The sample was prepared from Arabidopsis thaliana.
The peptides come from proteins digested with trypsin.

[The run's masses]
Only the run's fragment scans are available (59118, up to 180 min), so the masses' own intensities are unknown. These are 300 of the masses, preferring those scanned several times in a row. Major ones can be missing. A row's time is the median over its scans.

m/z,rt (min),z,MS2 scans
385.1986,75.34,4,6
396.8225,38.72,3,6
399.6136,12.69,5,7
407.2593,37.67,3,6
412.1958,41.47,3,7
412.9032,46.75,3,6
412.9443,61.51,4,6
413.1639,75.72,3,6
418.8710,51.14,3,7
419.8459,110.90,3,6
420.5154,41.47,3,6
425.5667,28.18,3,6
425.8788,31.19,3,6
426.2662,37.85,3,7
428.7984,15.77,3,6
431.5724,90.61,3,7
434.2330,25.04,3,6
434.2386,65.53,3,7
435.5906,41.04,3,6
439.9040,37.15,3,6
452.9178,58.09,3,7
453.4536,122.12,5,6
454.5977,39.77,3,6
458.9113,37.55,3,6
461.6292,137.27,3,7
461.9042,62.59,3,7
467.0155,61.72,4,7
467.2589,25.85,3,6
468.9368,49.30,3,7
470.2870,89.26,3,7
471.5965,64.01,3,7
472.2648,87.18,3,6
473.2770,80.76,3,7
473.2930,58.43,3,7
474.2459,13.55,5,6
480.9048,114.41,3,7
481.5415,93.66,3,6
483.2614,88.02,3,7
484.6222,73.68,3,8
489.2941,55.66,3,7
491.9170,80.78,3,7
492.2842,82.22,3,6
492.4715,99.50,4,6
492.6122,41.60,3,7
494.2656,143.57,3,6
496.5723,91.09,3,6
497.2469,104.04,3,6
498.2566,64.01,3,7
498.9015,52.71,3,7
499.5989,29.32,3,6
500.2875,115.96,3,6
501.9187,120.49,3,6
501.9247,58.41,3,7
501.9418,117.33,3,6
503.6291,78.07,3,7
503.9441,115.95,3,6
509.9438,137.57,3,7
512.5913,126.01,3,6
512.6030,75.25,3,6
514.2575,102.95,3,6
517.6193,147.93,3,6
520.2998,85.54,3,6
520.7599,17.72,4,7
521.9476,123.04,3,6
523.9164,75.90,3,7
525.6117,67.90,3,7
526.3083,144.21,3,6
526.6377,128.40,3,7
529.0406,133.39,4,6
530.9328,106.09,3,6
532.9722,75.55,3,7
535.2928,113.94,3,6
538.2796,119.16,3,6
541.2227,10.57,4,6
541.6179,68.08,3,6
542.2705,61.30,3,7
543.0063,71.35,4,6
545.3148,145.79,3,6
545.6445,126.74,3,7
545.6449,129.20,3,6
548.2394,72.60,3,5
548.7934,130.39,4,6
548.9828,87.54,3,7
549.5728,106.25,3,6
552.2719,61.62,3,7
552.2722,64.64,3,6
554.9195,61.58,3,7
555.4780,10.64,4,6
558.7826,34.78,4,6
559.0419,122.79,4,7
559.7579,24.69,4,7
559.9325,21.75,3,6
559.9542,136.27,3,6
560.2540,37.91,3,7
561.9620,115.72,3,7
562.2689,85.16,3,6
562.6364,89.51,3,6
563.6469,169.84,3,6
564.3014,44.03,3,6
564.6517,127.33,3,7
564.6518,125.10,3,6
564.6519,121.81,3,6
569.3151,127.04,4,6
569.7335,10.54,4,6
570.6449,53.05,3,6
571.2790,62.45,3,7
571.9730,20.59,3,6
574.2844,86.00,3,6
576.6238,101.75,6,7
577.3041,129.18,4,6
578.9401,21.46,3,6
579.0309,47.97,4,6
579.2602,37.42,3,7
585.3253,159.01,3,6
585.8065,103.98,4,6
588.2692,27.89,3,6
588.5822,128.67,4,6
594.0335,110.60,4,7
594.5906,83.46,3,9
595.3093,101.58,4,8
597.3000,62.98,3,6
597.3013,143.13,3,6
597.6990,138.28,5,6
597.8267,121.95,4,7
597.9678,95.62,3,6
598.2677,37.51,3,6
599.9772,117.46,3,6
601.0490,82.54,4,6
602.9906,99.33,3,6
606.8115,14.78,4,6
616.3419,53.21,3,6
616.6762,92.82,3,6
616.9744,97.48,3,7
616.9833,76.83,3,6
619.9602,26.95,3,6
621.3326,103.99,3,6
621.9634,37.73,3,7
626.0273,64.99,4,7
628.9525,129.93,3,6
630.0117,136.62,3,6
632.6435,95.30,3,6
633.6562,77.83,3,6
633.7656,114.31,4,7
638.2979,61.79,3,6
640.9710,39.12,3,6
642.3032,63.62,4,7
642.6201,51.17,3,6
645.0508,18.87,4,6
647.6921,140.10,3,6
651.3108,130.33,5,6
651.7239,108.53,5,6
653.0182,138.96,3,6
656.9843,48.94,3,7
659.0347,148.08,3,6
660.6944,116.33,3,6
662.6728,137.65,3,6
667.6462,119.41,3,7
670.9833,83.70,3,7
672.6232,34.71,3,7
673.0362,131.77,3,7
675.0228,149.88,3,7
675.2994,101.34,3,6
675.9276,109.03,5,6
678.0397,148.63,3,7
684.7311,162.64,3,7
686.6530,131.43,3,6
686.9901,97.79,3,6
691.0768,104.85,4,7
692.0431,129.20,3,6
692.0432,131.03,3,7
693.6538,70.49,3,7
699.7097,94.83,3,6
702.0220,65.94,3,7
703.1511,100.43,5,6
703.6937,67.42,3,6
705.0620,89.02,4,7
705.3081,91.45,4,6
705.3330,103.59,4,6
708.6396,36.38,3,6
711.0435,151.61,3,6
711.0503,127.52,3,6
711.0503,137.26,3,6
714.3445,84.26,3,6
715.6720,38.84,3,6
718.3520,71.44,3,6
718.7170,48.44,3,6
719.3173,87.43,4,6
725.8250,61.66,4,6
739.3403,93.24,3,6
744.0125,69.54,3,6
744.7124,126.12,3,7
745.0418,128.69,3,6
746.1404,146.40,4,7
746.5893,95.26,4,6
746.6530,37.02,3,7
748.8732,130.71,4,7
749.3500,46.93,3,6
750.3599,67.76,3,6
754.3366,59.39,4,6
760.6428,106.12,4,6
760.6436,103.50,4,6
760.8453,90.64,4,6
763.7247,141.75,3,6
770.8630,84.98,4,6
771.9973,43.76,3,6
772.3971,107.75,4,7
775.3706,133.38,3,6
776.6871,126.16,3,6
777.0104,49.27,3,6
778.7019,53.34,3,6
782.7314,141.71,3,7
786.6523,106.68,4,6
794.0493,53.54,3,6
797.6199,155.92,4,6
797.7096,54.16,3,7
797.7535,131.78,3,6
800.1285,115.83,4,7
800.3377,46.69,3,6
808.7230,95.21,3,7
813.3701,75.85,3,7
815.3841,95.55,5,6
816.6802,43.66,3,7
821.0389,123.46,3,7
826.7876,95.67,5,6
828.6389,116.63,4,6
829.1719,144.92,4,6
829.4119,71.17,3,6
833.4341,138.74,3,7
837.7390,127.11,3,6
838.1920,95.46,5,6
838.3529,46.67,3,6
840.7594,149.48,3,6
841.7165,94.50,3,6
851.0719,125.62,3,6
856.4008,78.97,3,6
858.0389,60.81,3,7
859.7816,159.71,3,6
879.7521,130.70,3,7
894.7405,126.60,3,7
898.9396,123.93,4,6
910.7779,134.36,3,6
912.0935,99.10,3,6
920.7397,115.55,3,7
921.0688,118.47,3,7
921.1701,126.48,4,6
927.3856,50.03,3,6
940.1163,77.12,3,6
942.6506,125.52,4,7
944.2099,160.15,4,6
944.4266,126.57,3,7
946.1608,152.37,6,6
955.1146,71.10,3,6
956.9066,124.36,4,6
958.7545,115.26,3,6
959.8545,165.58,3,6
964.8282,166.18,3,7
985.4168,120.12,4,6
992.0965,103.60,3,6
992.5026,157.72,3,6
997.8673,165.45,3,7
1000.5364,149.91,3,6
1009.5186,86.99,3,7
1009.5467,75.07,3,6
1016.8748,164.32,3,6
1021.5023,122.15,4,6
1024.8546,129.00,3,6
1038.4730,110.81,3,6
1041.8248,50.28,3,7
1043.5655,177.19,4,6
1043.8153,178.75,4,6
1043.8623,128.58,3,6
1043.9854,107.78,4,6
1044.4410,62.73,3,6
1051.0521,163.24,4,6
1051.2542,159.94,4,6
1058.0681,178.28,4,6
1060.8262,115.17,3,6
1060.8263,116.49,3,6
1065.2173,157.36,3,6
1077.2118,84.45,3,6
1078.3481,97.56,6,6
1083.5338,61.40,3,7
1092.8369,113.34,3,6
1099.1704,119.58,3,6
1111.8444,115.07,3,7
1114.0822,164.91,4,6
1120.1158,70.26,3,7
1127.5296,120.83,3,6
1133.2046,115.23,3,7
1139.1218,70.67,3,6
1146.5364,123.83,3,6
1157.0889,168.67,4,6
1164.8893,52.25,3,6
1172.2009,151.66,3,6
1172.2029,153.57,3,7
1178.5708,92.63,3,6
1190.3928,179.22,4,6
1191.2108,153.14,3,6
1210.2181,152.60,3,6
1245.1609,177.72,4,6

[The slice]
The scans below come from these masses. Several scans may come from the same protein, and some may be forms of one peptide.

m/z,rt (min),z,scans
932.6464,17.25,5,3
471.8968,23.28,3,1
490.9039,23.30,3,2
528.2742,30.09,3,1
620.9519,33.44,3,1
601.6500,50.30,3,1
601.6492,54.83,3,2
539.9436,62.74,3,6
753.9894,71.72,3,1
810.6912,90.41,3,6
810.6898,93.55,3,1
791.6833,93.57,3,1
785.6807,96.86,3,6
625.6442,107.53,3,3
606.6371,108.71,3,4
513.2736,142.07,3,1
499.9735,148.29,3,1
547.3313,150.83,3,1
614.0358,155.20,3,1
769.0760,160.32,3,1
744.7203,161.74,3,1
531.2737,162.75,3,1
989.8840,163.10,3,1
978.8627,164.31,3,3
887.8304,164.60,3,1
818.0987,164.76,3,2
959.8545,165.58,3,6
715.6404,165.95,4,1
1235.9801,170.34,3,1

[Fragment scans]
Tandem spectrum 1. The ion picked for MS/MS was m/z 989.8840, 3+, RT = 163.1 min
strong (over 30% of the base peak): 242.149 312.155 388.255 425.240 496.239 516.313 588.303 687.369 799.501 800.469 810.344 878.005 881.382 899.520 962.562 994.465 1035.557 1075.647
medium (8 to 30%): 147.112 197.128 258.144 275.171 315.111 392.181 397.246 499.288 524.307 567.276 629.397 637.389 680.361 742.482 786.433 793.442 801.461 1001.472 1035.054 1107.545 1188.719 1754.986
Ions assigned: [(147.112, "y1+"), (197.128, "internal VP"), (242.149, "internal LQ"), (258.144, "y2-NH3+"), (275.171, "y2+"), (312.155, "internal PVD"), (315.111, "internal PGC[Carbamidomethyl]"), (388.255, "y3+"), (392.181, "internal DIY"), (425.240, "internal PVDI"), (496.239, "internal PPTAE"), (499.288, "y4-NH3+"), (516.313, "y4+"), (524.307, "b5+"), (567.276, "internal PPTAEA"), (588.303, "internal PVDIY"), (629.397, "y5+"), (637.389, "b6+"), (687.369, "internal PVDIYV"), (742.482, "y6+"), (799.501, "y7+"), (878.005, "y16++"), (899.520, "b8+"), (962.562, "y8+"), (1035.054, "y19++"), (1035.557, "y19++ iso1"), (1075.647, "y9+"), (1754.986, "y16+")]
Ranking:
1. IVPVDIYVPGC[Carbamidomethyl]PPTAEALLYGLLQLQK [secure]
Source protein: NADH dehydrogenase [ubiquinone] iron-sulfur protein 7, mitochondrial (At5g11770, Q42577)

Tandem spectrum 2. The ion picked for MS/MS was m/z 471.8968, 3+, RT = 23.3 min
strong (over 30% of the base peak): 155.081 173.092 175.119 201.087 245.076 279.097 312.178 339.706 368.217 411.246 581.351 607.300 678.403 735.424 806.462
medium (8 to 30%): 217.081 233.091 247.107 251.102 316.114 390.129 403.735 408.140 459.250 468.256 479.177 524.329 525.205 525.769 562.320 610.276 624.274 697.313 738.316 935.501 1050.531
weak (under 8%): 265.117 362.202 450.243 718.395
Ions assigned: [(155.081, "internal GP"), (173.092, "a2+"), (175.119, "y1+"), (201.087, "b2+"), (217.081, "internal DE-CO"), (245.076, "internal DE"), (251.102, "internal YD-CO"), (279.097, "internal YD"), (312.178, "y2+"), (316.114, "internal DEA"), (339.706, "y6++"), (368.217, "y7++"), (390.129, "internal EYD-H2O"), (403.735, "y8++"), (408.140, "internal EYD"), (411.246, "y3+"), (459.250, "y9-H2O++"), (468.256, "y9++"), (479.177, "b4+"), (524.329, "y4+"), (525.769, "y10++"), (581.351, "y5+"), (607.300, "y11++"), (678.403, "y6+"), (718.395, "y7-NH3+"), (735.424, "y7+"), (806.462, "y8+"), (935.501, "y9+"), (1050.531, "y10+")]
Ranking:
1. AEYDEAGPGIVHR [secure]
Source protein: Actin-8 (ACT8, Q96293) (or a close relative)

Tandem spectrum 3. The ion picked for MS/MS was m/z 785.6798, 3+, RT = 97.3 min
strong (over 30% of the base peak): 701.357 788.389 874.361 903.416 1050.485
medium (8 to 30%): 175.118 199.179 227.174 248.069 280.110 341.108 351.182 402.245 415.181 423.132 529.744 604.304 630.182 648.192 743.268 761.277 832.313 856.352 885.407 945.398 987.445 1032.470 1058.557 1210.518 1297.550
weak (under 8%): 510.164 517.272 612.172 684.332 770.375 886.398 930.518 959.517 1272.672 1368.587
Ions assigned: [(175.118, "y1+"), (199.179, "a2+"), (227.174, "b2+"), (248.069, "internal C[Carbamidomethyl]S"), (351.182, "y6++"), (402.245, "y3+"), (423.132, "internal C[Carbamidomethyl]FD"), (510.164, "internal SC[Carbamidomethyl]FD"), (517.272, "y4+"), (604.304, "y5+"), (684.332, "y6-NH3+"), (701.357, "y6+"), (770.375, "y7-H2O+"), (788.389, "y7+"), (856.352, "b8-H2O+"), (874.361, "b8+"), (885.407, "y8-H2O+"), (886.398, "y8-NH3+"), (903.416, "y8+"), (987.445, "b9+"), (1032.470, "y9-H2O+"), (1050.485, "y9+"), (1210.518, "y10+"), (1297.550, "y11+"), (1368.587, "y12+")]
Ranking:
1. LISD[Dehydrated]C[Carbamidomethyl]SSEIASC[Carbamidomethyl]FDSPSDNLR [outside chance]
2. LISDC[Carbamidomethyl]S[Dehydrated]SEIASC[Carbamidomethyl]FDSPSDNLR [outside chance]
3. LISDC[Carbamidomethyl]SS[Dehydrated]EIASC[Carbamidomethyl]FDSPSDNLR [outside chance]
4. LIS[Dehydrated]DC[Carbamidomethyl]SSEIASC[Carbamidomethyl]FDSPSDNLR [outside chance]
Same sequence; the site is what is uncertain.
Source protein: Protein TPLATE (TPLATE, F4J8D3), if the peptide is right

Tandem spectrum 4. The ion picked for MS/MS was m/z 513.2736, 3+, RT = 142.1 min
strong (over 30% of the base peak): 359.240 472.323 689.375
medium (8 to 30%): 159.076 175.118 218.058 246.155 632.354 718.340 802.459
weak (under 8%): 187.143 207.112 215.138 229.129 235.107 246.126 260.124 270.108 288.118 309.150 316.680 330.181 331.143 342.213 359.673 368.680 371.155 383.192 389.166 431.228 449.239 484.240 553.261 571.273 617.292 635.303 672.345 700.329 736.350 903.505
Ions assigned: [(175.118, "y1+"), (187.143, "internal IT-CO"), (207.112, "a2+"), (215.138, "internal IT"), (218.058, "internal GC[Carbamidomethyl]"), (229.129, "y2-NH3+"), (235.107, "b2+"), (246.155, "y2+"), (260.124, "internal TE[Carbamidomethyl]-CO"), (270.108, "internal TE[Carbamidomethyl]-H2O"), (288.118, "internal TE[Carbamidomethyl]"), (316.680, "y5++"), (330.181, "b3-H2O+"), (331.143, "internal LGC[Carbamidomethyl]"), (342.213, "y3-NH3+"), (359.240, "y3+"), (371.155, "internal TE[Carbamidomethyl]T-H2O"), (389.166, "internal TE[Carbamidomethyl]T"), (431.228, "b4-H2O+"), (449.239, "b4+"), (472.323, "y4+"), (617.292, "b5-H2O+"), (632.354, "y5+"), (635.303, "b5+"), (672.345, "y6-NH3+"), (689.375, "y6+"), (718.340, "b6-H2O+"), (736.350, "b6+"), (802.459, "y7+"), (903.505, "y8+")]
Ranking:
1. FSITE[Carbamidomethyl]TLGC[Carbamidomethyl]ILAR [probable]
Source protein: Protein TPLATE (TPLATE, F4J8D3)

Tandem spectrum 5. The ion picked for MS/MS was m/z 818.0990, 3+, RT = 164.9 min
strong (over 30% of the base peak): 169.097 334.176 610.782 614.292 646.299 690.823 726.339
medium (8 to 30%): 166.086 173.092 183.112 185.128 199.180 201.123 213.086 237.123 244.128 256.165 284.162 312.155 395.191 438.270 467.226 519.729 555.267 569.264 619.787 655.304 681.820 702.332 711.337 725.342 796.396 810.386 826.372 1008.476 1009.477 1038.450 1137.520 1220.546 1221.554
Ions assigned: [(166.086, "y1+"), (169.097, "internal PA"), (173.092, "internal TA"), (183.112, "internal VT-H2O"), (185.128, "internal LA"), (201.123, "internal VT"), (213.086, "internal PD"), (237.123, "y2+"), (244.128, "internal TAA"), (256.165, "internal LAA"), (312.155, "b3-H2O+"), (334.176, "y3+"), (467.226, "b4+"), (519.729, "b9++"), (569.264, "b10++"), (610.782, "b11-H2O++"), (614.292, "b5+"), (619.787, "b11++"), (646.299, "b12-H2O++"), (655.304, "b12++"), (681.820, "b13-H2O++"), (690.823, "b13++"), (726.339, "b14++"), (810.386, "b16-H2O++"), (826.372, "b7+"), (1038.450, "b9+"), (1137.520, "b10+"), (1220.546, "b11-H2O+")]
Ranking:
1. TDLHFPDPDVTAAAVSILAALPAF [secure]
Source protein: Protein TPLATE (TPLATE, F4J8D3)

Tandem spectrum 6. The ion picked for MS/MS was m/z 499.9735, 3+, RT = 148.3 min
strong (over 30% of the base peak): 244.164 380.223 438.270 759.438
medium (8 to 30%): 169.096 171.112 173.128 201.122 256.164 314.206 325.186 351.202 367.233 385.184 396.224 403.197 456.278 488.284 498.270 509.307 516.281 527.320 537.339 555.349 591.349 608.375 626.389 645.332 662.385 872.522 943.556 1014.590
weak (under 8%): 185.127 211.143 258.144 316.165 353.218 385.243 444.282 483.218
Ions assigned: [(169.096, "internal PA"), (171.112, "b2+"), (173.128, "internal SI-CO"), (185.127, "internal LA"), (201.122, "internal SI"), (211.143, "internal LP"), (244.164, "y2+"), (256.164, "internal LAA"), (258.144, "b3+"), (314.206, "internal SIL"), (316.165, "internal PAF"), (353.218, "b4-H2O+"), (380.223, "y7++"), (385.243, "internal SILA"), (403.197, "internal PAFS"), (444.282, "y4+"), (516.281, "internal PAFSL"), (537.339, "b6-H2O+"), (555.349, "b6+"), (591.349, "y5+"), (608.375, "b7-H2O+"), (626.389, "b7+"), (662.385, "y6+"), (759.438, "y7+"), (872.522, "y8+"), (943.556, "y9+"), (1014.590, "y10+")]
Ranking:
1. AVSILAALPAFSLPK [secure]
Source protein: Protein TPLATE (TPLATE, F4J8D3)

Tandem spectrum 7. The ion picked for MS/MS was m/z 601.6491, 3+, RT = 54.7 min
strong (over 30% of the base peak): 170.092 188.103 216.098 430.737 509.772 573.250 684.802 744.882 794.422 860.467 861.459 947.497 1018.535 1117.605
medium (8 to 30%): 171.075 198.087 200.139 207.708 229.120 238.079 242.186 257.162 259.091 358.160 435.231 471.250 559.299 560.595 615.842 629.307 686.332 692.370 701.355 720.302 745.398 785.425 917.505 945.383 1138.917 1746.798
Ions assigned: [(188.103, "a2+"), (198.087, "b2-H2O+"), (216.098, "b2+"), (229.120, "internal VE"), (259.091, "internal EE"), (358.160, "internal VEE"), (430.737, "y8++"), (435.231, "y3+"), (509.772, "y10++"), (559.299, "y11++"), (573.250, "b5+"), (615.842, "y12++"), (686.332, "b6+"), (692.370, "y6+"), (744.882, "y14++"), (745.398, "y7-H2O+"), (785.425, "y15-H2O++"), (794.422, "y15++"), (860.467, "y8+"), (947.497, "y9+"), (1018.535, "y10+"), (1117.605, "y11+")]
Ranking:
1. [Carbamidomethyl]-SAVEEIVASPASAVC[Carbamidomethyl]KK [favoured]
Source protein: Protein TPLATE (TPLATE, F4J8D3), if the peptide is right

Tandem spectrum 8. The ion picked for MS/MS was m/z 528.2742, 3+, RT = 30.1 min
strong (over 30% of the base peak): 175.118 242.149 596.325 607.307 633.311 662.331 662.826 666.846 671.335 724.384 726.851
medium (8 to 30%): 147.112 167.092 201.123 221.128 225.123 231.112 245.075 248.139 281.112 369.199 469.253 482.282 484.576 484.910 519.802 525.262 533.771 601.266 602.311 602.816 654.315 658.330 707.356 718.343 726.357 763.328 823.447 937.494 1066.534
Ions assigned: [(175.118, "y1+"), (225.123, "b2-NH3+"), (242.149, "b2+"), (369.199, "y2+"), (469.253, "y7++"), (482.282, "y3+"), (525.262, "y8-NH3++"), (533.771, "y8++"), (596.325, "y4+"), (607.307, "y9++"), (662.331, "y10-H2O++"), (662.826, "y10-NH3++"), (671.335, "y10++"), (707.356, "y5-NH3+"), (724.384, "y5+"), (726.357, "y11-H2O++"), (726.851, "y11-NH3++"), (823.447, "y6+"), (937.494, "y7+"), (1066.534, "y8+")]
Ranking:
1. LQQFENVQNLH[Carbamidomethyl]R [probable]
Source protein: Protein VAC14 homolog (VAC14, Q9ZU97)

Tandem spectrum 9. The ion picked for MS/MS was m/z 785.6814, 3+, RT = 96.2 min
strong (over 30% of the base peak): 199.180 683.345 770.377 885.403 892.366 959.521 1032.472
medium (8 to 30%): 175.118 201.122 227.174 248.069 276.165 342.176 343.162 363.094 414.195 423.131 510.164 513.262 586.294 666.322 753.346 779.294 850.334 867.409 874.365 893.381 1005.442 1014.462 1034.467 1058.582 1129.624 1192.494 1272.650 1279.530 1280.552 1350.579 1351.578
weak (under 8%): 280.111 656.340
Ions assigned: [(175.118, "y1+"), (199.180, "a2+"), (201.122, "internal IS"), (227.174, "b2+"), (248.069, "internal C[Carbamidomethyl]S"), (342.176, "y6++"), (363.094, "internal SDC[Carbamidomethyl]"), (423.131, "internal C[Carbamidomethyl]FD"), (510.164, "internal SC[Carbamidomethyl]FD"), (586.294, "y5+"), (666.322, "y6-NH3+"), (683.345, "y6+"), (753.346, "y7-NH3+"), (770.377, "y7+"), (874.365, "b8-H2O+"), (885.403, "y8+"), (892.366, "b8+"), (1005.442, "b9+"), (1014.462, "y9-H2O+"), (1032.472, "y9+"), (1192.494, "y10+"), (1279.530, "y11+"), (1350.579, "y12+"), (1351.578, "y12+ iso1")]
Ranking:
1. LISDC[Carbamidomethyl]SSEIASC[Carbamidomethyl]FDSPSD[Dehydrated]NLR [uncertain]
2. LISDC[Carbamidomethyl]SSEIASC[Carbamidomethyl]FDSPS[Dehydrated]DNLR [outside chance]
Same sequence; the site is what is uncertain.
Source protein: Protein TPLATE (TPLATE, F4J8D3)

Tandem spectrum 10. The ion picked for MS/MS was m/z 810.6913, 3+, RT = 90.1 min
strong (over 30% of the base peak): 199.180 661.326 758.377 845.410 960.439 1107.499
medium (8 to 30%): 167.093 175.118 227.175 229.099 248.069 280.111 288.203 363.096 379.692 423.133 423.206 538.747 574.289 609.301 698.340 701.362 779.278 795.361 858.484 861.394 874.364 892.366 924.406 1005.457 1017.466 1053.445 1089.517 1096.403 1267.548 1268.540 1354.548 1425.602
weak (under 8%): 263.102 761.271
Ions assigned: [(175.118, "y1+"), (199.180, "a2+"), (227.175, "b2+"), (248.069, "internal C[Carbamidomethyl]S"), (263.102, "internal FD"), (288.203, "y2+"), (363.096, "internal SDC[Carbamidomethyl]"), (379.692, "y6++"), (423.133, "internal C[Carbamidomethyl]FD"), (423.206, "y7++"), (574.289, "y4+"), (661.326, "y5+"), (758.377, "y6+"), (845.410, "y7+"), (874.364, "b8-H2O+"), (892.366, "b8+"), (960.439, "y8+"), (1005.457, "b9+"), (1107.499, "y9+"), (1267.548, "y10+"), (1268.540, "y10+ iso1"), (1354.548, "y11+"), (1425.602, "y12+")]
Ranking:
1. LISDC[Carbamidomethyl]SSEIASC[Carbamidomethyl]FDSPSD[Carbamidomethyl]NLR [favoured]
Source protein: Protein TPLATE (TPLATE, F4J8D3), if the peptide is right

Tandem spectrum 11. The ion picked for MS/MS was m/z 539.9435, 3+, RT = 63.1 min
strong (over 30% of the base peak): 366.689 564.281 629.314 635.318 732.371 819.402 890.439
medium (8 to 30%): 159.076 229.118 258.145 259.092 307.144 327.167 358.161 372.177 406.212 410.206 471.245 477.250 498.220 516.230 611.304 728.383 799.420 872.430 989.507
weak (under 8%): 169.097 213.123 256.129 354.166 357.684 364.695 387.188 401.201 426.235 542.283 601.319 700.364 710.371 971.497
Ions assigned: [(159.076, "b2+"), (169.097, "internal PA"), (229.118, "internal VE"), (256.129, "internal ASP"), (258.145, "b3+"), (259.092, "internal EE"), (307.144, "y2+"), (327.167, "internal ASPA"), (354.166, "internal EEI-H2O"), (357.684, "y7-H2O++"), (358.161, "internal VEE"), (366.689, "y7++"), (372.177, "internal EEI"), (387.188, "b4+"), (401.201, "y8-H2O++"), (406.212, "y3+"), (410.206, "y8++"), (426.235, "internal PASAV"), (471.245, "internal VEEI"), (477.250, "y4+"), (498.220, "b5-H2O+"), (516.230, "b5+"), (564.281, "y5+"), (601.319, "a6+"), (611.304, "b6-H2O+"), (629.314, "b6+"), (635.318, "y6+"), (710.371, "b7-H2O+"), (728.383, "b7+"), (732.371, "y7+"), (799.420, "b8+"), (819.402, "y8+"), (872.430, "y9-H2O+"), (890.439, "y9+"), (971.497, "y10-H2O+"), (989.507, "y10+")]
Ranking:
1. SAVEEIVASPASAVC[Carbamidomethyl]K [secure]
Source protein: Protein TPLATE (TPLATE, F4J8D3)

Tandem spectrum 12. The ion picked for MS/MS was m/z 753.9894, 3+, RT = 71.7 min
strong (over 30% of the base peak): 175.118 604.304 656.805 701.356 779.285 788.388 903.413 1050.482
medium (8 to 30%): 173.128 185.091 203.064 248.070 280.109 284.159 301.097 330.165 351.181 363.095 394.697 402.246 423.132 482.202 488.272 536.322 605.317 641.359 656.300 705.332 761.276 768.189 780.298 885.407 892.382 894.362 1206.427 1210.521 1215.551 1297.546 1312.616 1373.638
Ions assigned: [(173.128, "a2+"), (175.118, "y1+"), (185.091, "internal SP"), (203.064, "internal SD"), (248.070, "internal C[Carbamidomethyl]S"), (330.165, "internal SEI"), (351.181, "y6++"), (363.095, "internal SDC[Carbamidomethyl]"), (394.697, "y7++"), (402.246, "y3+"), (423.132, "internal C[Carbamidomethyl]FD"), (604.304, "y5+"), (701.356, "y6+"), (761.276, "b7-H2O+"), (779.285, "b7+"), (788.388, "y7+"), (885.407, "y8-H2O+"), (903.413, "y8+"), (1050.482, "y9+"), (1210.521, "y10+"), (1297.546, "y11+")]
Ranking:
1. ISDC[Carbamidomethyl]SSEIASC[Carbamidomethyl]FDSPSDNLR [secure]
Source protein: Protein TPLATE (TPLATE, F4J8D3)

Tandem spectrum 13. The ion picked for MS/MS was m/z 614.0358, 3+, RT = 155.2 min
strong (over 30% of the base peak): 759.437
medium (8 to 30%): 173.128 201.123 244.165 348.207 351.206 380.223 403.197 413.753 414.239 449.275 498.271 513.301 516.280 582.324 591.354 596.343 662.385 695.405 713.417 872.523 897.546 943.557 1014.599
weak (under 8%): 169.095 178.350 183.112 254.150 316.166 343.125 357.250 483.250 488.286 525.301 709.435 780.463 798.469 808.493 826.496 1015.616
Compared with scan 6, this peptide measures about 342.19 Da heavier. The peaks in common include that scan's y2+, y5+, y6+, y7+, y7++, y8+, y9+ and y10+. Moved by the same mass: scan 6's b2+ to 513.301 (b6+ here), b6+ to 897.546 (b10+ here).
Ions assigned: [(169.095, "internal PA"), (173.128, "a2+"), (183.112, "b2-H2O+"), (201.123, "b2+"), (244.165, "y2+"), (254.150, "b3-H2O+"), (316.166, "internal PAF"), (357.250, "y3+"), (380.223, "y7++"), (403.197, "internal PAFS"), (414.239, "b5+"), (513.301, "b6+"), (516.280, "internal PAFSL"), (582.324, "b7-H2O+"), (591.354, "y5+"), (662.385, "y6+"), (695.405, "b8-H2O+"), (713.417, "b8+"), (759.437, "y7+"), (808.493, "b9-H2O+"), (826.496, "b9+"), (872.523, "y8+"), (897.546, "b10+"), (943.557, "y9+"), (1014.599, "y10+")]
Ranking:
1. VTAAAVSILAALPAFSLPK [secure]
Source protein: Protein TPLATE (TPLATE, F4J8D3)

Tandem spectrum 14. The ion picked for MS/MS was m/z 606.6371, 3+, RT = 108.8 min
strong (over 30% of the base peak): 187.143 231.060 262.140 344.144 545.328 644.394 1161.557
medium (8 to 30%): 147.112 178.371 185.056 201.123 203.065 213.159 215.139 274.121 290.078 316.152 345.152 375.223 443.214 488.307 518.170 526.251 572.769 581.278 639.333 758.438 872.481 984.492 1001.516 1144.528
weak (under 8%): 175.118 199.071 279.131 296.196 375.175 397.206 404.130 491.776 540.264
Ions assigned: [(147.112, "y1+"), (187.143, "internal TL-CO"), (201.123, "internal VT"), (203.065, "a2+"), (213.159, "internal LV"), (215.139, "internal TL"), (231.060, "b2+"), (262.140, "y2+"), (274.121, "internal LC[Carbamidomethyl]"), (290.078, "internal C[Carbamidomethyl]E"), (316.152, "a3+"), (344.144, "b3+"), (375.223, "y3+"), (443.214, "b4+"), (488.307, "y4+"), (526.251, "b5-H2O+"), (545.328, "y5+"), (572.769, "y10-NH3++"), (581.278, "y10++"), (639.333, "b6-H2O+"), (644.394, "y6+"), (758.438, "y7+"), (872.481, "y8+"), (984.492, "y9-NH3+"), (1001.516, "y9+"), (1144.528, "y10-NH3+"), (1161.557, "y10+")]
Ranking:
1. DDLVTLC[Carbamidomethyl]ENNVGLLDK [secure]
Source protein: Protein TPLATE (TPLATE, F4J8D3)

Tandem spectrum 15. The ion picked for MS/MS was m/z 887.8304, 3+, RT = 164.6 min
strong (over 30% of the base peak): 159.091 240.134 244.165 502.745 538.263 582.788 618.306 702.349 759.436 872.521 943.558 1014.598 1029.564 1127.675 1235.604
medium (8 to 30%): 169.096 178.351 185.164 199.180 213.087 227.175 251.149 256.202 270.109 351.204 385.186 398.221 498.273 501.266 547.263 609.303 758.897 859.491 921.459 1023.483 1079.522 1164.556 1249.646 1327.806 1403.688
Relative to scan 13, this peptide measures about 821.38 Da heavier. Shared peaks include scan 13's y2+, y7+, y8+, y9+ and y10+. Shifted by that mass: that scan's b5+ to 1235.604 (b12+ here).
Ions assigned: [(169.096, "internal PA"), (199.180, "internal IL-CO"), (213.087, "internal PD"), (227.175, "internal IL"), (244.165, "y2+"), (251.149, "b2+"), (398.221, "b3+"), (502.745, "b9-H2O++"), (538.263, "b10-H2O++"), (547.263, "b10++"), (582.788, "b11++"), (609.303, "b12-H2O++"), (618.306, "b12++"), (702.349, "b14-H2O++"), (758.897, "b15-H2O++"), (759.436, "y7+"), (872.521, "y8+"), (921.459, "b8+"), (943.558, "y9+"), (1014.598, "y10+"), (1127.675, "y11+"), (1164.556, "b11+"), (1235.604, "b12+"), (1327.806, "y13+"), (1403.688, "b14-H2O+")]
Ranking:
1. LHFPDPDVTAAAVSILAALPAFSLPK [secure]
Source protein: Protein TPLATE (TPLATE, F4J8D3)

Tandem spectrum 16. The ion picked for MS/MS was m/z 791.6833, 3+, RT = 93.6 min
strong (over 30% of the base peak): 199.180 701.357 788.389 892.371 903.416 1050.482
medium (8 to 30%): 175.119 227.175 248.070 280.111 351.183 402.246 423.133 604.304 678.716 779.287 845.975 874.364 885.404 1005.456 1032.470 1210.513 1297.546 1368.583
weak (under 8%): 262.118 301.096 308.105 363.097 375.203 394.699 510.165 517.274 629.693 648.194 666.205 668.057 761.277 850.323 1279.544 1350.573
Compared with scan 12, this peptide measures about 113.08 Da heavier. Recurring here: scan 12's y6+, y6++, y7+, y7++, y8+, y9+, y10+ and y11+. Shifted by that mass: scan 12's b7+ to 892.371 (b8+ here).
Ions assigned: [(175.119, "y1+"), (199.180, "a2+"), (227.175, "b2+"), (248.070, "internal C[Carbamidomethyl]S"), (280.111, "internal C[Carbamidomethyl]F-CO"), (308.105, "internal C[Carbamidomethyl]F"), (351.183, "y6++"), (363.097, "internal SDC[Carbamidomethyl]"), (394.699, "y7++"), (402.246, "y3+"), (423.133, "internal C[Carbamidomethyl]FD"), (510.165, "internal SC[Carbamidomethyl]FD"), (517.274, "y4+"), (604.304, "y5+"), (701.357, "y6+"), (788.389, "y7+"), (874.364, "b8-H2O+"), (885.404, "y8-H2O+"), (892.371, "b8+"), (903.416, "y8+"), (1005.456, "b9+"), (1032.470, "y9-H2O+"), (1050.482, "y9+"), (1210.513, "y10+"), (1279.544, "y11-H2O+"), (1297.546, "y11+"), (1350.573, "y12-H2O+"), (1368.583, "y12+")]
Ranking:
1. LISDC[Carbamidomethyl]SSEIASC[Carbamidomethyl]FDSPSDNLR [secure]
Source protein: Protein TPLATE (TPLATE, F4J8D3)

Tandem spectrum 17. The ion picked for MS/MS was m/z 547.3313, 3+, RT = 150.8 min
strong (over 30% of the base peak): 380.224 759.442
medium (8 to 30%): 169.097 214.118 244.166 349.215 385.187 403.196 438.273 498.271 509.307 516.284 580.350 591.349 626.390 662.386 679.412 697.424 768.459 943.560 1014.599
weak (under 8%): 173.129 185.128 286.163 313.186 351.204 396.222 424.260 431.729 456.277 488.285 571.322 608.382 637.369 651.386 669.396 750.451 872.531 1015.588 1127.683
Relative to scan 6, the neutral mass is about 142.07 Da heavier. Recurring here: scan 6's y2+, y5+, y6+, y7+, y7++, y8+, y9+ and y10+. Moved by the same mass: that scan's b2+ to 313.186 (b4+ here), b6+ to 697.424 (b8+ here), b7+ to 768.459 (b9+ here).
Ions assigned: [(169.097, "internal PA"), (185.128, "internal LA"), (214.118, "b3+"), (244.166, "y2+"), (313.186, "b4+"), (380.224, "y7++"), (403.196, "internal PAFS"), (516.284, "internal PAFSL"), (591.349, "y5+"), (608.382, "b7-H2O+"), (626.390, "b7+"), (662.386, "y6+"), (679.412, "b8-H2O+"), (697.424, "b8+"), (750.451, "b9-H2O+"), (759.442, "y7+"), (768.459, "b9+"), (872.531, "y8+"), (943.560, "y9+"), (1014.599, "y10+"), (1127.683, "y11+")]
Ranking:
1. AAAVSILAALPAFSLPK [secure]
Source protein: Protein TPLATE (TPLATE, F4J8D3)

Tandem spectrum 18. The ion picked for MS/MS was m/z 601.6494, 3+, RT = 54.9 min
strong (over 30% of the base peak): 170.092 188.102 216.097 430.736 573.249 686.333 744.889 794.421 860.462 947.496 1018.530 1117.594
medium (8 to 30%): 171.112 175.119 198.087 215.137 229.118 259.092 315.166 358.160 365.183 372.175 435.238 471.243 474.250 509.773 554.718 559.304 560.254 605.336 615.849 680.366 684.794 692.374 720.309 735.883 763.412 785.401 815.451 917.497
Ions assigned: [(171.112, "internal AV"), (188.102, "a2+"), (198.087, "b2-H2O+"), (216.097, "b2+"), (229.118, "internal VE"), (259.092, "internal EE"), (315.166, "b3+"), (358.160, "internal VEE"), (372.175, "internal EEI"), (430.736, "y8++"), (435.238, "y3+"), (471.243, "internal VEEI"), (474.250, "y9++"), (509.773, "y10++"), (559.304, "y11++"), (573.249, "b5+"), (605.336, "y5+"), (615.849, "y12++"), (680.366, "y13++"), (686.333, "b6+"), (692.374, "y6+"), (735.883, "y14-H2O++"), (744.889, "y14++"), (763.412, "y7+"), (785.401, "b7+"), (794.421, "y15++"), (860.462, "y8+"), (947.496, "y9+"), (1018.530, "y10+"), (1117.594, "y11+")]
Ranking:
1. [Carbamidomethyl]-SAVEEIVASPASAVC[Carbamidomethyl]KK [favoured]
Source protein: Protein TPLATE (TPLATE, F4J8D3), if the peptide is right

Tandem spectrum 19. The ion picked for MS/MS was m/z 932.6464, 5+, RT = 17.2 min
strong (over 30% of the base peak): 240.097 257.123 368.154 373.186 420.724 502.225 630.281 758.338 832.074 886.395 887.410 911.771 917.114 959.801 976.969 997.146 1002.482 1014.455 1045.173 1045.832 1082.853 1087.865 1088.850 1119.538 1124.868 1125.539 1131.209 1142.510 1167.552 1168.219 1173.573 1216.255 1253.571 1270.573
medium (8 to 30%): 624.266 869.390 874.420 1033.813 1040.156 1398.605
Ions assigned: [(257.123, "internal QQ"), (373.186, "b3+"), (420.724, "y7++"), (502.225, "b4+"), (630.281, "b5+"), (758.338, "b6+"), (874.420, "y24+++"), (886.395, "b7+"), (917.114, "y25+++"), (959.801, "y26+++"), (976.969, "y19++"), (1002.482, "y27+++"), (1014.455, "b8+"), (1045.173, "y28+++"), (1087.865, "y29+++"), (1142.510, "b9+"), (1270.573, "b10+")]
Ranking:
1. RSEEQQQQQQQQQQQQQQQQRPPPSSTSSSVADNNRPPSR [probable]
Source protein: Protein VAC14 homolog (VAC14, Q9ZU97)

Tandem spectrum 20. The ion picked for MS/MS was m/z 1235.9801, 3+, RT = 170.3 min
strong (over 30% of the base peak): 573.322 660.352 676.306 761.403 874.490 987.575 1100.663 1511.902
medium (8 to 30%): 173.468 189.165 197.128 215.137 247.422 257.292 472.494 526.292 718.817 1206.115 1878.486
Ions assigned: [(215.137, "a2+"), (526.292, "b5-H2O+"), (573.322, "y5+"), (660.352, "y6+"), (761.403, "y7+"), (874.490, "y8+"), (987.575, "y9+"), (1100.663, "y10+"), (1511.902, "y14+")]
Ranking:
1. ELSTILEGEDNLDFASTMVQALNLILLTSPELSK picked at isotope +1 [uncertain]
Source protein: Protein VAC14 homolog (VAC14, Q9ZU97), if the peptide is right

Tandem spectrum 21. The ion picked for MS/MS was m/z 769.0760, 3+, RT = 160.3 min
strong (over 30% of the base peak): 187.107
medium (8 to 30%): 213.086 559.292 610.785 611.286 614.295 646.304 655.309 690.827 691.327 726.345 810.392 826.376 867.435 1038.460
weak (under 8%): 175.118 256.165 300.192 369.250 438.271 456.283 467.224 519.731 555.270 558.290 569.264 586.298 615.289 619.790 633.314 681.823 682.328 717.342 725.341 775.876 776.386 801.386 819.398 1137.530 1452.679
Relative to scan 5, this peptide measures about 147.07 Da lighter. The peaks in common include that scan's b9+, b9++, b10+, b10++, b11++, b12++, b13++ and b14++. Moved by the same mass: that scan's y3+ to 187.107 (y2+ here).
Ions assigned: [(187.107, "y2+"), (213.086, "internal PD"), (256.165, "internal LAA"), (300.192, "y3+"), (369.250, "internal ILAA"), (467.224, "b4+"), (519.731, "b9++"), (569.264, "b10++"), (586.298, "a5+"), (610.785, "b11-H2O++"), (611.286, "b11-H2O++ iso1"), (614.295, "b5+"), (619.790, "b11++"), (646.304, "b12-H2O++"), (655.309, "b12++"), (681.823, "b13-H2O++"), (682.328, "b13-H2O++ iso1"), (690.827, "b13++"), (691.327, "b13++ iso1"), (717.342, "b14-H2O++"), (726.345, "b14++"), (775.876, "b15++"), (810.392, "b16-H2O++"), (819.398, "b16++"), (826.376, "b7+"), (1038.460, "b9+"), (1137.530, "b10+")]
Ranking:
1. TDLHFPDPDVTAAAVSILAALPA [secure]
Source protein: Protein TPLATE (TPLATE, F4J8D3)

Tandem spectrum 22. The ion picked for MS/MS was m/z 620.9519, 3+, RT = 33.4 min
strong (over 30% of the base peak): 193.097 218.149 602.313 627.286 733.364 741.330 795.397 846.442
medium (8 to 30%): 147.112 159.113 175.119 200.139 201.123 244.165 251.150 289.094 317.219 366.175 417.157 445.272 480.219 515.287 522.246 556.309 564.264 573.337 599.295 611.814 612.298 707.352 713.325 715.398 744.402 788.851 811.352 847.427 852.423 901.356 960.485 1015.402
Ions assigned: [(147.112, "y1+"), (159.113, "y3++"), (200.139, "y2-H2O+"), (201.123, "y2-NH3+"), (218.149, "y2+"), (251.150, "b2+"), (289.094, "internal C[Carbamidomethyl]Q"), (317.219, "y3+"), (366.175, "b3+"), (417.157, "internal C[Carbamidomethyl]QQ"), (445.272, "y4+"), (480.219, "b4+"), (556.309, "y5-NH3+"), (573.337, "y5+"), (599.295, "a5+"), (627.286, "b5+"), (733.364, "y6+"), (741.330, "b6+"), (846.442, "y7+"), (901.356, "b7+"), (960.485, "y8+"), (1015.402, "b8+")]
Ranking:
1. IHDNFNC[Carbamidomethyl]NLC[Carbamidomethyl]QQVAK [secure]
Source protein: hypothetical protein (AT9943_LOCUS11672, A0A7G2EMF8)

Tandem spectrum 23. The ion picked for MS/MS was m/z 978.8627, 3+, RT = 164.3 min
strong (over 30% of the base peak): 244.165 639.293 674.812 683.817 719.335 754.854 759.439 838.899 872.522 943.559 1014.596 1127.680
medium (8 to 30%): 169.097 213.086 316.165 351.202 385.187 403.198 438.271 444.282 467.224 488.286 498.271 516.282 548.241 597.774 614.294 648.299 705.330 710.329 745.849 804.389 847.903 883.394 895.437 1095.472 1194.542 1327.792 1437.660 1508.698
Compared with scan 15, the neutral mass is about 273.10 Da heavier. The peaks in common include scan 15's y2+, y7+, y8+, y9+, y10+, y11+ and y13+. Shifted by that mass, divided by the ion's charge: that scan's b8+ to 1194.542 (b10+ here), b10++ to 683.817 (b12++ here), b11+ to 1437.660 (b13+ here), b11++ to 719.335 (b13++ here), b12+ to 1508.698 (b14+ here).
Ions assigned: [(169.097, "internal PA"), (213.086, "internal PD"), (244.165, "y2+"), (316.165, "internal PAF"), (403.198, "internal PAFS"), (444.282, "y4+"), (467.224, "b4+"), (516.282, "internal PAFSL"), (548.241, "b9++"), (597.774, "b10++"), (614.294, "b5+"), (639.293, "b11-H2O++"), (648.299, "b11++"), (674.812, "b12-H2O++"), (683.817, "b12++"), (710.329, "b13-H2O++"), (719.335, "b13++"), (745.849, "b14-H2O++"), (754.854, "b14++"), (759.439, "y7+"), (804.389, "b15++"), (838.899, "b16-H2O++"), (847.903, "b16++"), (872.522, "y8+"), (883.394, "b7+"), (895.437, "b17-H2O++"), (943.559, "y9+"), (1014.596, "y10+"), (1095.472, "b9+"), (1127.680, "y11+"), (1194.542, "b10+"), (1327.792, "y13+"), (1437.660, "b13+"), (1508.698, "b14+")]
Ranking:
1. TDLHFPD[Carbamidomethyl]PDVTAAAVSILAALPAFSLPK [favoured]
Source protein: Protein TPLATE (TPLATE, F4J8D3), if the peptide is right

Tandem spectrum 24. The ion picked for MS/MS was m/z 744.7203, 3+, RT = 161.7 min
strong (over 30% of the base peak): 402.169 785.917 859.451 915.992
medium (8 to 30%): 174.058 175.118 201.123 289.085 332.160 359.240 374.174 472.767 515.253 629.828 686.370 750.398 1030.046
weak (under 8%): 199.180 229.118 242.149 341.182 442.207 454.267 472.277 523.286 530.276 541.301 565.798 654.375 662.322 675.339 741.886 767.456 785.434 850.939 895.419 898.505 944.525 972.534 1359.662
Ions assigned: [(174.058, "b1+"), (175.118, "y1+"), (201.123, "internal DI-CO"), (229.118, "internal DI"), (242.149, "internal QI"), (289.085, "b2+"), (359.240, "y3+"), (374.174, "a3+"), (402.169, "b3+"), (472.767, "y8++"), (515.253, "b4+"), (530.276, "y9++"), (565.798, "y10++"), (629.828, "y11++"), (662.322, "b5+"), (675.339, "y6+"), (686.370, "y12++"), (741.886, "y13-NH3++"), (750.398, "y13++"), (785.917, "y14++"), (850.939, "y15-NH3++"), (859.451, "y15++"), (915.992, "y16++"), (944.525, "y8+"), (972.534, "y17++"), (1030.046, "y18++")]
Ranking:
1. [Acetyl]-MDILFAQIQADLRSNDALR [secure]
Source protein: Protein TPLATE (TPLATE, F4J8D3)

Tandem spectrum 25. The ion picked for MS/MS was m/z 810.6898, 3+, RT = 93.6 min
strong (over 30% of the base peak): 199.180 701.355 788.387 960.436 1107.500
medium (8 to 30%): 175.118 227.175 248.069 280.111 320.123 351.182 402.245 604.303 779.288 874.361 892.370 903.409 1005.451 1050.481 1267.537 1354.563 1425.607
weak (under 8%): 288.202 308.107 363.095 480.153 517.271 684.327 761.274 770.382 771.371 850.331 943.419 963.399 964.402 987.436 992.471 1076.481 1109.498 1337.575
Relative to scan 16, this peptide measures about 57.02 Da heavier. Shared peaks include scan 16's b9+, y1+, y3+, y4+, y5+, y6+, y6++ and y7+. Moved by the same mass: that scan's y8+ to 960.436, y9+ to 1107.500, y10+ to 1267.537, y11+ to 1354.563, y12+ to 1425.607.
Ions assigned: [(175.118, "y1+"), (199.180, "a2+"), (227.175, "b2+"), (248.069, "internal C[Carbamidomethyl]S"), (280.111, "internal C[Carbamidomethyl]F-CO"), (288.202, "y2+"), (308.107, "internal C[Carbamidomethyl]F"), (320.123, "internal FD[Carbamidomethyl]"), (351.182, "y6++"), (363.095, "internal SDC[Carbamidomethyl]"), (402.245, "y3+"), (480.153, "internal C[Carbamidomethyl]FD[Carbamidomethyl]"), (517.271, "y4+"), (604.303, "y5+"), (684.327, "y6-NH3+"), (701.355, "y6+"), (770.382, "y7-H2O+"), (788.387, "y7+"), (874.361, "b8-H2O+"), (892.370, "b8+"), (960.436, "y8+"), (987.436, "b9-H2O+"), (1005.451, "b9+"), (1076.481, "b10+"), (1107.500, "y9+"), (1267.537, "y10+"), (1354.563, "y11+"), (1425.607, "y12+")]
Ranking:
1. LISDC[Carbamidomethyl]SSEIASC[Carbamidomethyl]FD[Carbamidomethyl]SPSDNLR [favoured]
Source protein: Protein TPLATE (TPLATE, F4J8D3), if the peptide is right

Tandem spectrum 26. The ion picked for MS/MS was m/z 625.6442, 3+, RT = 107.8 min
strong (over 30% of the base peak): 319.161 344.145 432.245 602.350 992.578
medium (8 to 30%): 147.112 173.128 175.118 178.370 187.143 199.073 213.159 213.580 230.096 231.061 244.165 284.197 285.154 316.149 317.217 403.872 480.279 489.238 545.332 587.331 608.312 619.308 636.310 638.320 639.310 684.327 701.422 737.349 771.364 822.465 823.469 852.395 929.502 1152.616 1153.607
Compared with scan 14, the neutral mass is about 57.02 Da heavier. The peaks in common include scan 14's b2+, b3+ and y1+. Shifted by that mass: scan 14's y2+ to 319.161, y3+ to 432.245, y4+ to 545.332, y5+ to 602.350, y6+ to 701.422.
Ions assigned: [(147.112, "y1+"), (231.061, "b2+"), (284.197, "internal GLL"), (316.149, "a3+"), (319.161, "y2+"), (344.145, "b3+"), (432.245, "y3+"), (545.332, "y4+"), (602.350, "y5+"), (701.422, "y6+"), (929.502, "y8+")]
Ranking:
1. DDLVTLC[Carbamidomethyl]ENNVGLLD[Carbamidomethyl]K [probable]
Source protein: Protein TPLATE (TPLATE, F4J8D3)

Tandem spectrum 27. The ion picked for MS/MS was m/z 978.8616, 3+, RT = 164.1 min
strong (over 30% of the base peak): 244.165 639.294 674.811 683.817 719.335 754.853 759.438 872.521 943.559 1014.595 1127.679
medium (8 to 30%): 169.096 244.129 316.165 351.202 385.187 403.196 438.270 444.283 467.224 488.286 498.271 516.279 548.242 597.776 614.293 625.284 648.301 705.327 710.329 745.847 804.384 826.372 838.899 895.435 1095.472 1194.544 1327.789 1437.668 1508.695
Relative to scan 15, this peptide measures about 273.09 Da heavier. Shared peaks include scan 15's y2+, y7+, y8+, y9+, y10+, y11+ and y13+. Shifted by that mass, divided by the ion's charge: scan 15's b8+ to 1194.544 (b10+ here), b10++ to 683.817 (b12++ here), b11+ to 1437.668 (b13+ here), b11++ to 719.335 (b13++ here), b12+ to 1508.695 (b14+ here).
Ions assigned: [(169.096, "internal PA"), (244.129, "internal TAA"), (244.165, "y2+"), (316.165, "internal PAF"), (403.196, "internal PAFS"), (444.283, "y4+"), (467.224, "b4+"), (516.279, "internal PAFSL"), (548.242, "b9++"), (597.776, "b10++"), (614.293, "b5+"), (639.294, "b11-H2O++"), (648.301, "b11++"), (674.811, "b12-H2O++"), (683.817, "b12++"), (710.329, "b13-H2O++"), (719.335, "b13++"), (745.847, "b14-H2O++"), (754.853, "b14++"), (759.438, "y7+"), (804.384, "b15++"), (826.372, "b7+"), (838.899, "b16-H2O++"), (872.521, "y8+"), (895.435, "b17-H2O++"), (943.559, "y9+"), (1014.595, "y10+"), (1095.472, "b9+"), (1127.679, "y11+"), (1194.544, "b10+"), (1327.789, "y13+"), (1437.668, "b13+"), (1508.695, "b14+")]
Ranking:
1. TDLHFPDPD[Carbamidomethyl]VTAAAVSILAALPAFSLPK [favoured]
Source protein: Protein TPLATE (TPLATE, F4J8D3), if the peptide is right

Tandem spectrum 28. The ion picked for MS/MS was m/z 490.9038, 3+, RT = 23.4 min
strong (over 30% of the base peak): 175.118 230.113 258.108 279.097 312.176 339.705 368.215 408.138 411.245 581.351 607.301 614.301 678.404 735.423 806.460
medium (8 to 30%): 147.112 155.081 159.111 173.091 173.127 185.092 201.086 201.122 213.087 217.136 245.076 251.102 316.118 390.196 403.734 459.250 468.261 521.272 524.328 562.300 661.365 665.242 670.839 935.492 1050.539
Relative to scan 2, this peptide measures about 57.02 Da heavier. The peaks in common include scan 2's y6++, y7+, y7++, y8+, y8++, y9+, y10+ and y11++. Moved by the same mass: scan 2's b2+ to 258.108.
Ions assigned: [(155.081, "internal GP"), (173.091, "internal EA-CO"), (175.118, "y1+"), (201.086, "internal EA"), (230.113, "a2+"), (245.076, "internal DE"), (251.102, "internal YD-CO"), (258.108, "b2+"), (279.097, "internal YD"), (312.176, "y2+"), (339.705, "y6++"), (368.215, "y7++"), (403.734, "y8++"), (408.138, "internal EYD"), (411.245, "y3+"), (459.250, "y9-H2O++"), (524.328, "y4+"), (581.351, "y5+"), (607.301, "y11++"), (665.242, "b5+"), (678.404, "y6+"), (735.423, "y7+"), (806.460, "y8+"), (935.492, "y9+"), (1050.539, "y10+")]
Ranking:
1. [Carbamidomethyl]-AEYDEAGPGIVHR [uncertain]
2. AE[Carbamidomethyl]YDEAGPGIVHR [outside chance]
Same sequence; the site is what is uncertain.
Source protein: Actin-8 (ACT8, Q96293) (or a close relative), if the peptide is right

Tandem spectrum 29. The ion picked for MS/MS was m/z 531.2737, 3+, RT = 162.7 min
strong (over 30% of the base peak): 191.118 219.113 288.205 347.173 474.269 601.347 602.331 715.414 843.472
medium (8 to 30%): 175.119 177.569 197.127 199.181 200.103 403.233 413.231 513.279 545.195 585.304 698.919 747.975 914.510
Ions assigned: [(175.119, "y1+"), (191.118, "internal FA-CO"), (200.103, "internal AQ"), (219.113, "internal FA"), (288.205, "y2+"), (347.173, "internal FAQ"), (403.233, "y3+"), (413.231, "y7-H2O++"), (474.269, "y4+"), (585.304, "y5-NH3+"), (602.331, "y5+"), (715.414, "y6+"), (843.472, "y7+"), (914.510, "y8+")]
Ranking:
1. [Acetyl]-M[Oxidation]DILFAQIQADLR [probable]
Source protein: Protein TPLATE (TPLATE, F4J8D3)

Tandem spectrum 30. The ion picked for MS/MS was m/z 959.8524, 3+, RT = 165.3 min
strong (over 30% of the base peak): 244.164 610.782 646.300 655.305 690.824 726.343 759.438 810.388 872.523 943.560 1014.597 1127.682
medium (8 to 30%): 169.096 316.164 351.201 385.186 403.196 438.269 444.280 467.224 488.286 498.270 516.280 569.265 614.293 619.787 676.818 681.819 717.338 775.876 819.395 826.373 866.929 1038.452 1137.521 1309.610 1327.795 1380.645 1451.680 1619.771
Compared with scan 15, the neutral mass is about 216.07 Da heavier. Shared peaks include scan 15's y2+, y7+, y8+, y9+, y10+, y11+ and y13+. Moved by the same mass, divided by the ion's charge: that scan's b2+ to 467.224 (b4+ here), b3+ to 614.293 (b5+ here), b8+ to 1137.521 (b10+ here), b10++ to 655.305 (b12++ here), b11+ to 1380.645 (b13+ here).
Ions assigned: [(169.096, "internal PA"), (244.164, "y2+"), (316.164, "internal PAF"), (403.196, "internal PAFS"), (444.280, "y4+"), (467.224, "b4+"), (516.280, "internal PAFSL"), (569.265, "b10++"), (610.782, "b11-H2O++"), (614.293, "b5+"), (619.787, "b11++"), (646.300, "b12-H2O++"), (655.305, "b12++"), (681.819, "b13-H2O++"), (690.824, "b13++"), (717.338, "b14-H2O++"), (726.343, "b14++"), (759.438, "y7+"), (775.876, "b15++"), (810.388, "b16-H2O++"), (819.395, "b16++"), (826.373, "b7+"), (866.929, "b17-H2O++"), (872.523, "y8+"), (943.560, "y9+"), (1014.597, "y10+"), (1038.452, "b9+"), (1127.682, "y11+"), (1137.521, "b10+"), (1309.610, "b12+"), (1327.795, "y13+"), (1380.645, "b13+"), (1451.680, "b14+"), (1619.771, "b16-H2O+")]
Ranking:
1. TDLHFPDPDVTAAAVSILAALPAFSLPK [secure]
Source protein: Protein TPLATE (TPLATE, F4J8D3)

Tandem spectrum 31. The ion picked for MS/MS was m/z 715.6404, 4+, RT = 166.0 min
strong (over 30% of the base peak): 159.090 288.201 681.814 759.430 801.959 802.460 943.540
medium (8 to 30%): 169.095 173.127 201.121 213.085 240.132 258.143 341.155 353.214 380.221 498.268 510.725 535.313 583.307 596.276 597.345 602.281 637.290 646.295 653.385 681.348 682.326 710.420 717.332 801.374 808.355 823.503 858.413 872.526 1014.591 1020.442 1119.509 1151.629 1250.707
Ions assigned: [(240.132, "internal AVS-H2O"), (258.143, "internal AVS"), (353.214, "internal AALP"), (380.221, "y7++"), (510.725, "b9++"), (596.276, "b5+"), (637.290, "b12-H2O++"), (646.295, "b12++"), (681.814, "b13++"), (717.332, "b14++"), (759.430, "y7+"), (801.374, "b16-H2O++"), (808.355, "b7+"), (872.526, "y8+"), (943.540, "y9+"), (1014.591, "y10+"), (1020.442, "b9+"), (1119.509, "b10+")]
Ranking:
1. TD[Dehydrated]LHFPDPDVTAAAVSILAALPAFSLPK [outside chance]
2. T[Dehydrated]DLHFPDPDVTAAAVSILAALPAFSLPK [outside chance]
Same sequence; the site is what is uncertain.
Source protein: Protein TPLATE (TPLATE, F4J8D3), if the peptide is right

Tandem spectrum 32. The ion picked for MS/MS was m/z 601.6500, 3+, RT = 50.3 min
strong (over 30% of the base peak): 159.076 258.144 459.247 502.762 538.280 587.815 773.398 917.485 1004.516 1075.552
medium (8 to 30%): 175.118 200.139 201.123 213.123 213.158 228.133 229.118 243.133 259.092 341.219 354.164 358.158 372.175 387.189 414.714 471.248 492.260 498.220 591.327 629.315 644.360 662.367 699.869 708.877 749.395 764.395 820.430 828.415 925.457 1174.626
Relative to scan 11, the neutral mass is about 185.12 Da heavier. Shared peaks include scan 11's b2+, b3+, b4+ and b6+. Shifted by that mass: scan 11's y2+ to 492.260 (y3+ here), y3+ to 591.327 (y4+ here), y4+ to 662.367 (y5+ here), y5+ to 749.395 (y6+ here), y6+ to 820.430 (y7+ here).
Ions assigned: [(159.076, "b2+"), (201.123, "internal VE-CO"), (213.158, "internal IV"), (229.118, "internal VE"), (243.133, "internal EI"), (258.144, "b3+"), (259.092, "internal EE"), (354.164, "internal EEI-H2O"), (358.158, "internal VEE"), (372.175, "internal EEI"), (387.189, "b4+"), (459.247, "y8++"), (471.248, "internal VEEI"), (492.260, "y3+"), (498.220, "b5-H2O+"), (502.762, "y9++"), (538.280, "y10++"), (587.815, "y11++"), (591.327, "y4+"), (629.315, "b6+"), (644.360, "y12++"), (662.367, "y5+"), (699.869, "y13-H2O++"), (708.877, "y13++"), (749.395, "y6+"), (764.395, "y14-H2O++"), (773.398, "y14++"), (820.430, "y7+"), (917.485, "y8+"), (1004.516, "y9+"), (1075.552, "y10+"), (1174.626, "y11+")]
Ranking:
1. SAVEEIVASPASAVC[Carbamidomethyl]K[Carbamidomethyl]K [favoured]
2. SAVEEIVASPASAVC[Carbamidomethyl]KK[Carbamidomethyl] [outside chance]
Same sequence; the site is what is uncertain.
Source protein: Protein TPLATE (TPLATE, F4J8D3), if the peptide is right

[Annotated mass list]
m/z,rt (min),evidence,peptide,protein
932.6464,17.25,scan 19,RSEEQQQQQQQQQQQQQQQQRPPPSSTSSSVADNNRPPSR,VAC14
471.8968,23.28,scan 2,AEYDEAGPGIVHR,ACT8 (or a close relative)
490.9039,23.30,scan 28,[Carbamidomethyl]-AEYDEAGPGIVHR (uncertain),"ACT8 (or a close relative), if the peptide is right"
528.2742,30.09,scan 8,LQQFENVQNLH[Carbamidomethyl]R,VAC14
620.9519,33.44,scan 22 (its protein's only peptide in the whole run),IHDNFNC[Carbamidomethyl]NLC[Carbamidomethyl]QQVAK,hypothetical protein (A0A7G2EMF8) (rests on one peptide)
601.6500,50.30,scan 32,SAVEEIVASPASAVC[Carbamidomethyl]K[Carbamidomethyl]K (uncertain),"TPLATE, if the peptide is right"
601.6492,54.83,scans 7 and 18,[Carbamidomethyl]-SAVEEIVASPASAVC[Carbamidomethyl]KK (uncertain),"TPLATE, if the peptide is right"
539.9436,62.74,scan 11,SAVEEIVASPASAVC[Carbamidomethyl]K,TPLATE
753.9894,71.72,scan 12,ISDC[Carbamidomethyl]SSEIASC[Carbamidomethyl]FDSPSDNLR,TPLATE
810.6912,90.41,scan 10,LISDC[Carbamidomethyl]SSEIASC[Carbamidomethyl]FDSPSD[Carbamidomethyl]NLR (uncertain),"TPLATE, if the peptide is right"
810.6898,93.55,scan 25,LISDC[Carbamidomethyl]SSEIASC[Carbamidomethyl]FD[Carbamidomethyl]SPSDNLR (uncertain),"TPLATE, if the peptide is right"
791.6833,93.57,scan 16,LISDC[Carbamidomethyl]SSEIASC[Carbamidomethyl]FDSPSDNLR,TPLATE
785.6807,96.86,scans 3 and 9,LISDC[Carbamidomethyl]SSEIASC[Carbamidomethyl]FDSPSD[Dehydrated]NLR (site uncertain),TPLATE
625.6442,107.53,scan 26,DDLVTLC[Carbamidomethyl]ENNVGLLD[Carbamidomethyl]K,TPLATE
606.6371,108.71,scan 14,DDLVTLC[Carbamidomethyl]ENNVGLLDK,TPLATE
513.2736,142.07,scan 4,FSITE[Carbamidomethyl]TLGC[Carbamidomethyl]ILAR,TPLATE
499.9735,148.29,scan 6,AVSILAALPAFSLPK,TPLATE
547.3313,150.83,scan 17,AAAVSILAALPAFSLPK,TPLATE
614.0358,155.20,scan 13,VTAAAVSILAALPAFSLPK,TPLATE
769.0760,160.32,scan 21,TDLHFPDPDVTAAAVSILAALPA,TPLATE
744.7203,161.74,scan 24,[Acetyl]-MDILFAQIQADLRSNDALR,TPLATE
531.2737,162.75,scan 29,[Acetyl]-M[Oxidation]DILFAQIQADLR,TPLATE
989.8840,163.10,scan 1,IVPVDIYVPGC[Carbamidomethyl]PPTAEALLYGLLQLQK,At5g11770
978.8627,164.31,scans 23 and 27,TDLHFPDPD[Carbamidomethyl]VTAAAVSILAALPAFSLPK (uncertain),"TPLATE, if the peptide is right"
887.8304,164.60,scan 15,LHFPDPDVTAAAVSILAALPAFSLPK,TPLATE
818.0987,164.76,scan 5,TDLHFPDPDVTAAAVSILAALPAF,TPLATE
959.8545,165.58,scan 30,TDLHFPDPDVTAAAVSILAALPAFSLPK,TPLATE
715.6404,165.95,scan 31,TD[Dehydrated]LHFPDPDVTAAAVSILAALPAFSLPK (only a guess),"TPLATE, if the peptide is right"
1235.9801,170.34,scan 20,ELSTILEGEDNLDFASTMVQALNLILLTSPELSK picked at isotope +1 (uncertain),"VAC14, if the peptide is right"

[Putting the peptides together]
- Scans 4, 5, 6, 9, 11, 12, 13, 14, 15, 16, 17, 21, 24, 26, 29 and 30: 14 peptides of Protein TPLATE (TPLATE, F4J8D3). These scans cover residues 1-19, 43-58 and 84-161 of its 1176 residues. Scans 3, 7, 10, 18, 23, 25, 27, 31 and 32 may belong here too.
- Scans 8 and 19: 2 peptides of Protein VAC14 homolog (VAC14, Q9ZU97). These scans cover residues 658-669 and 693-732 of its 743 residues. Scan 20 may belong here too.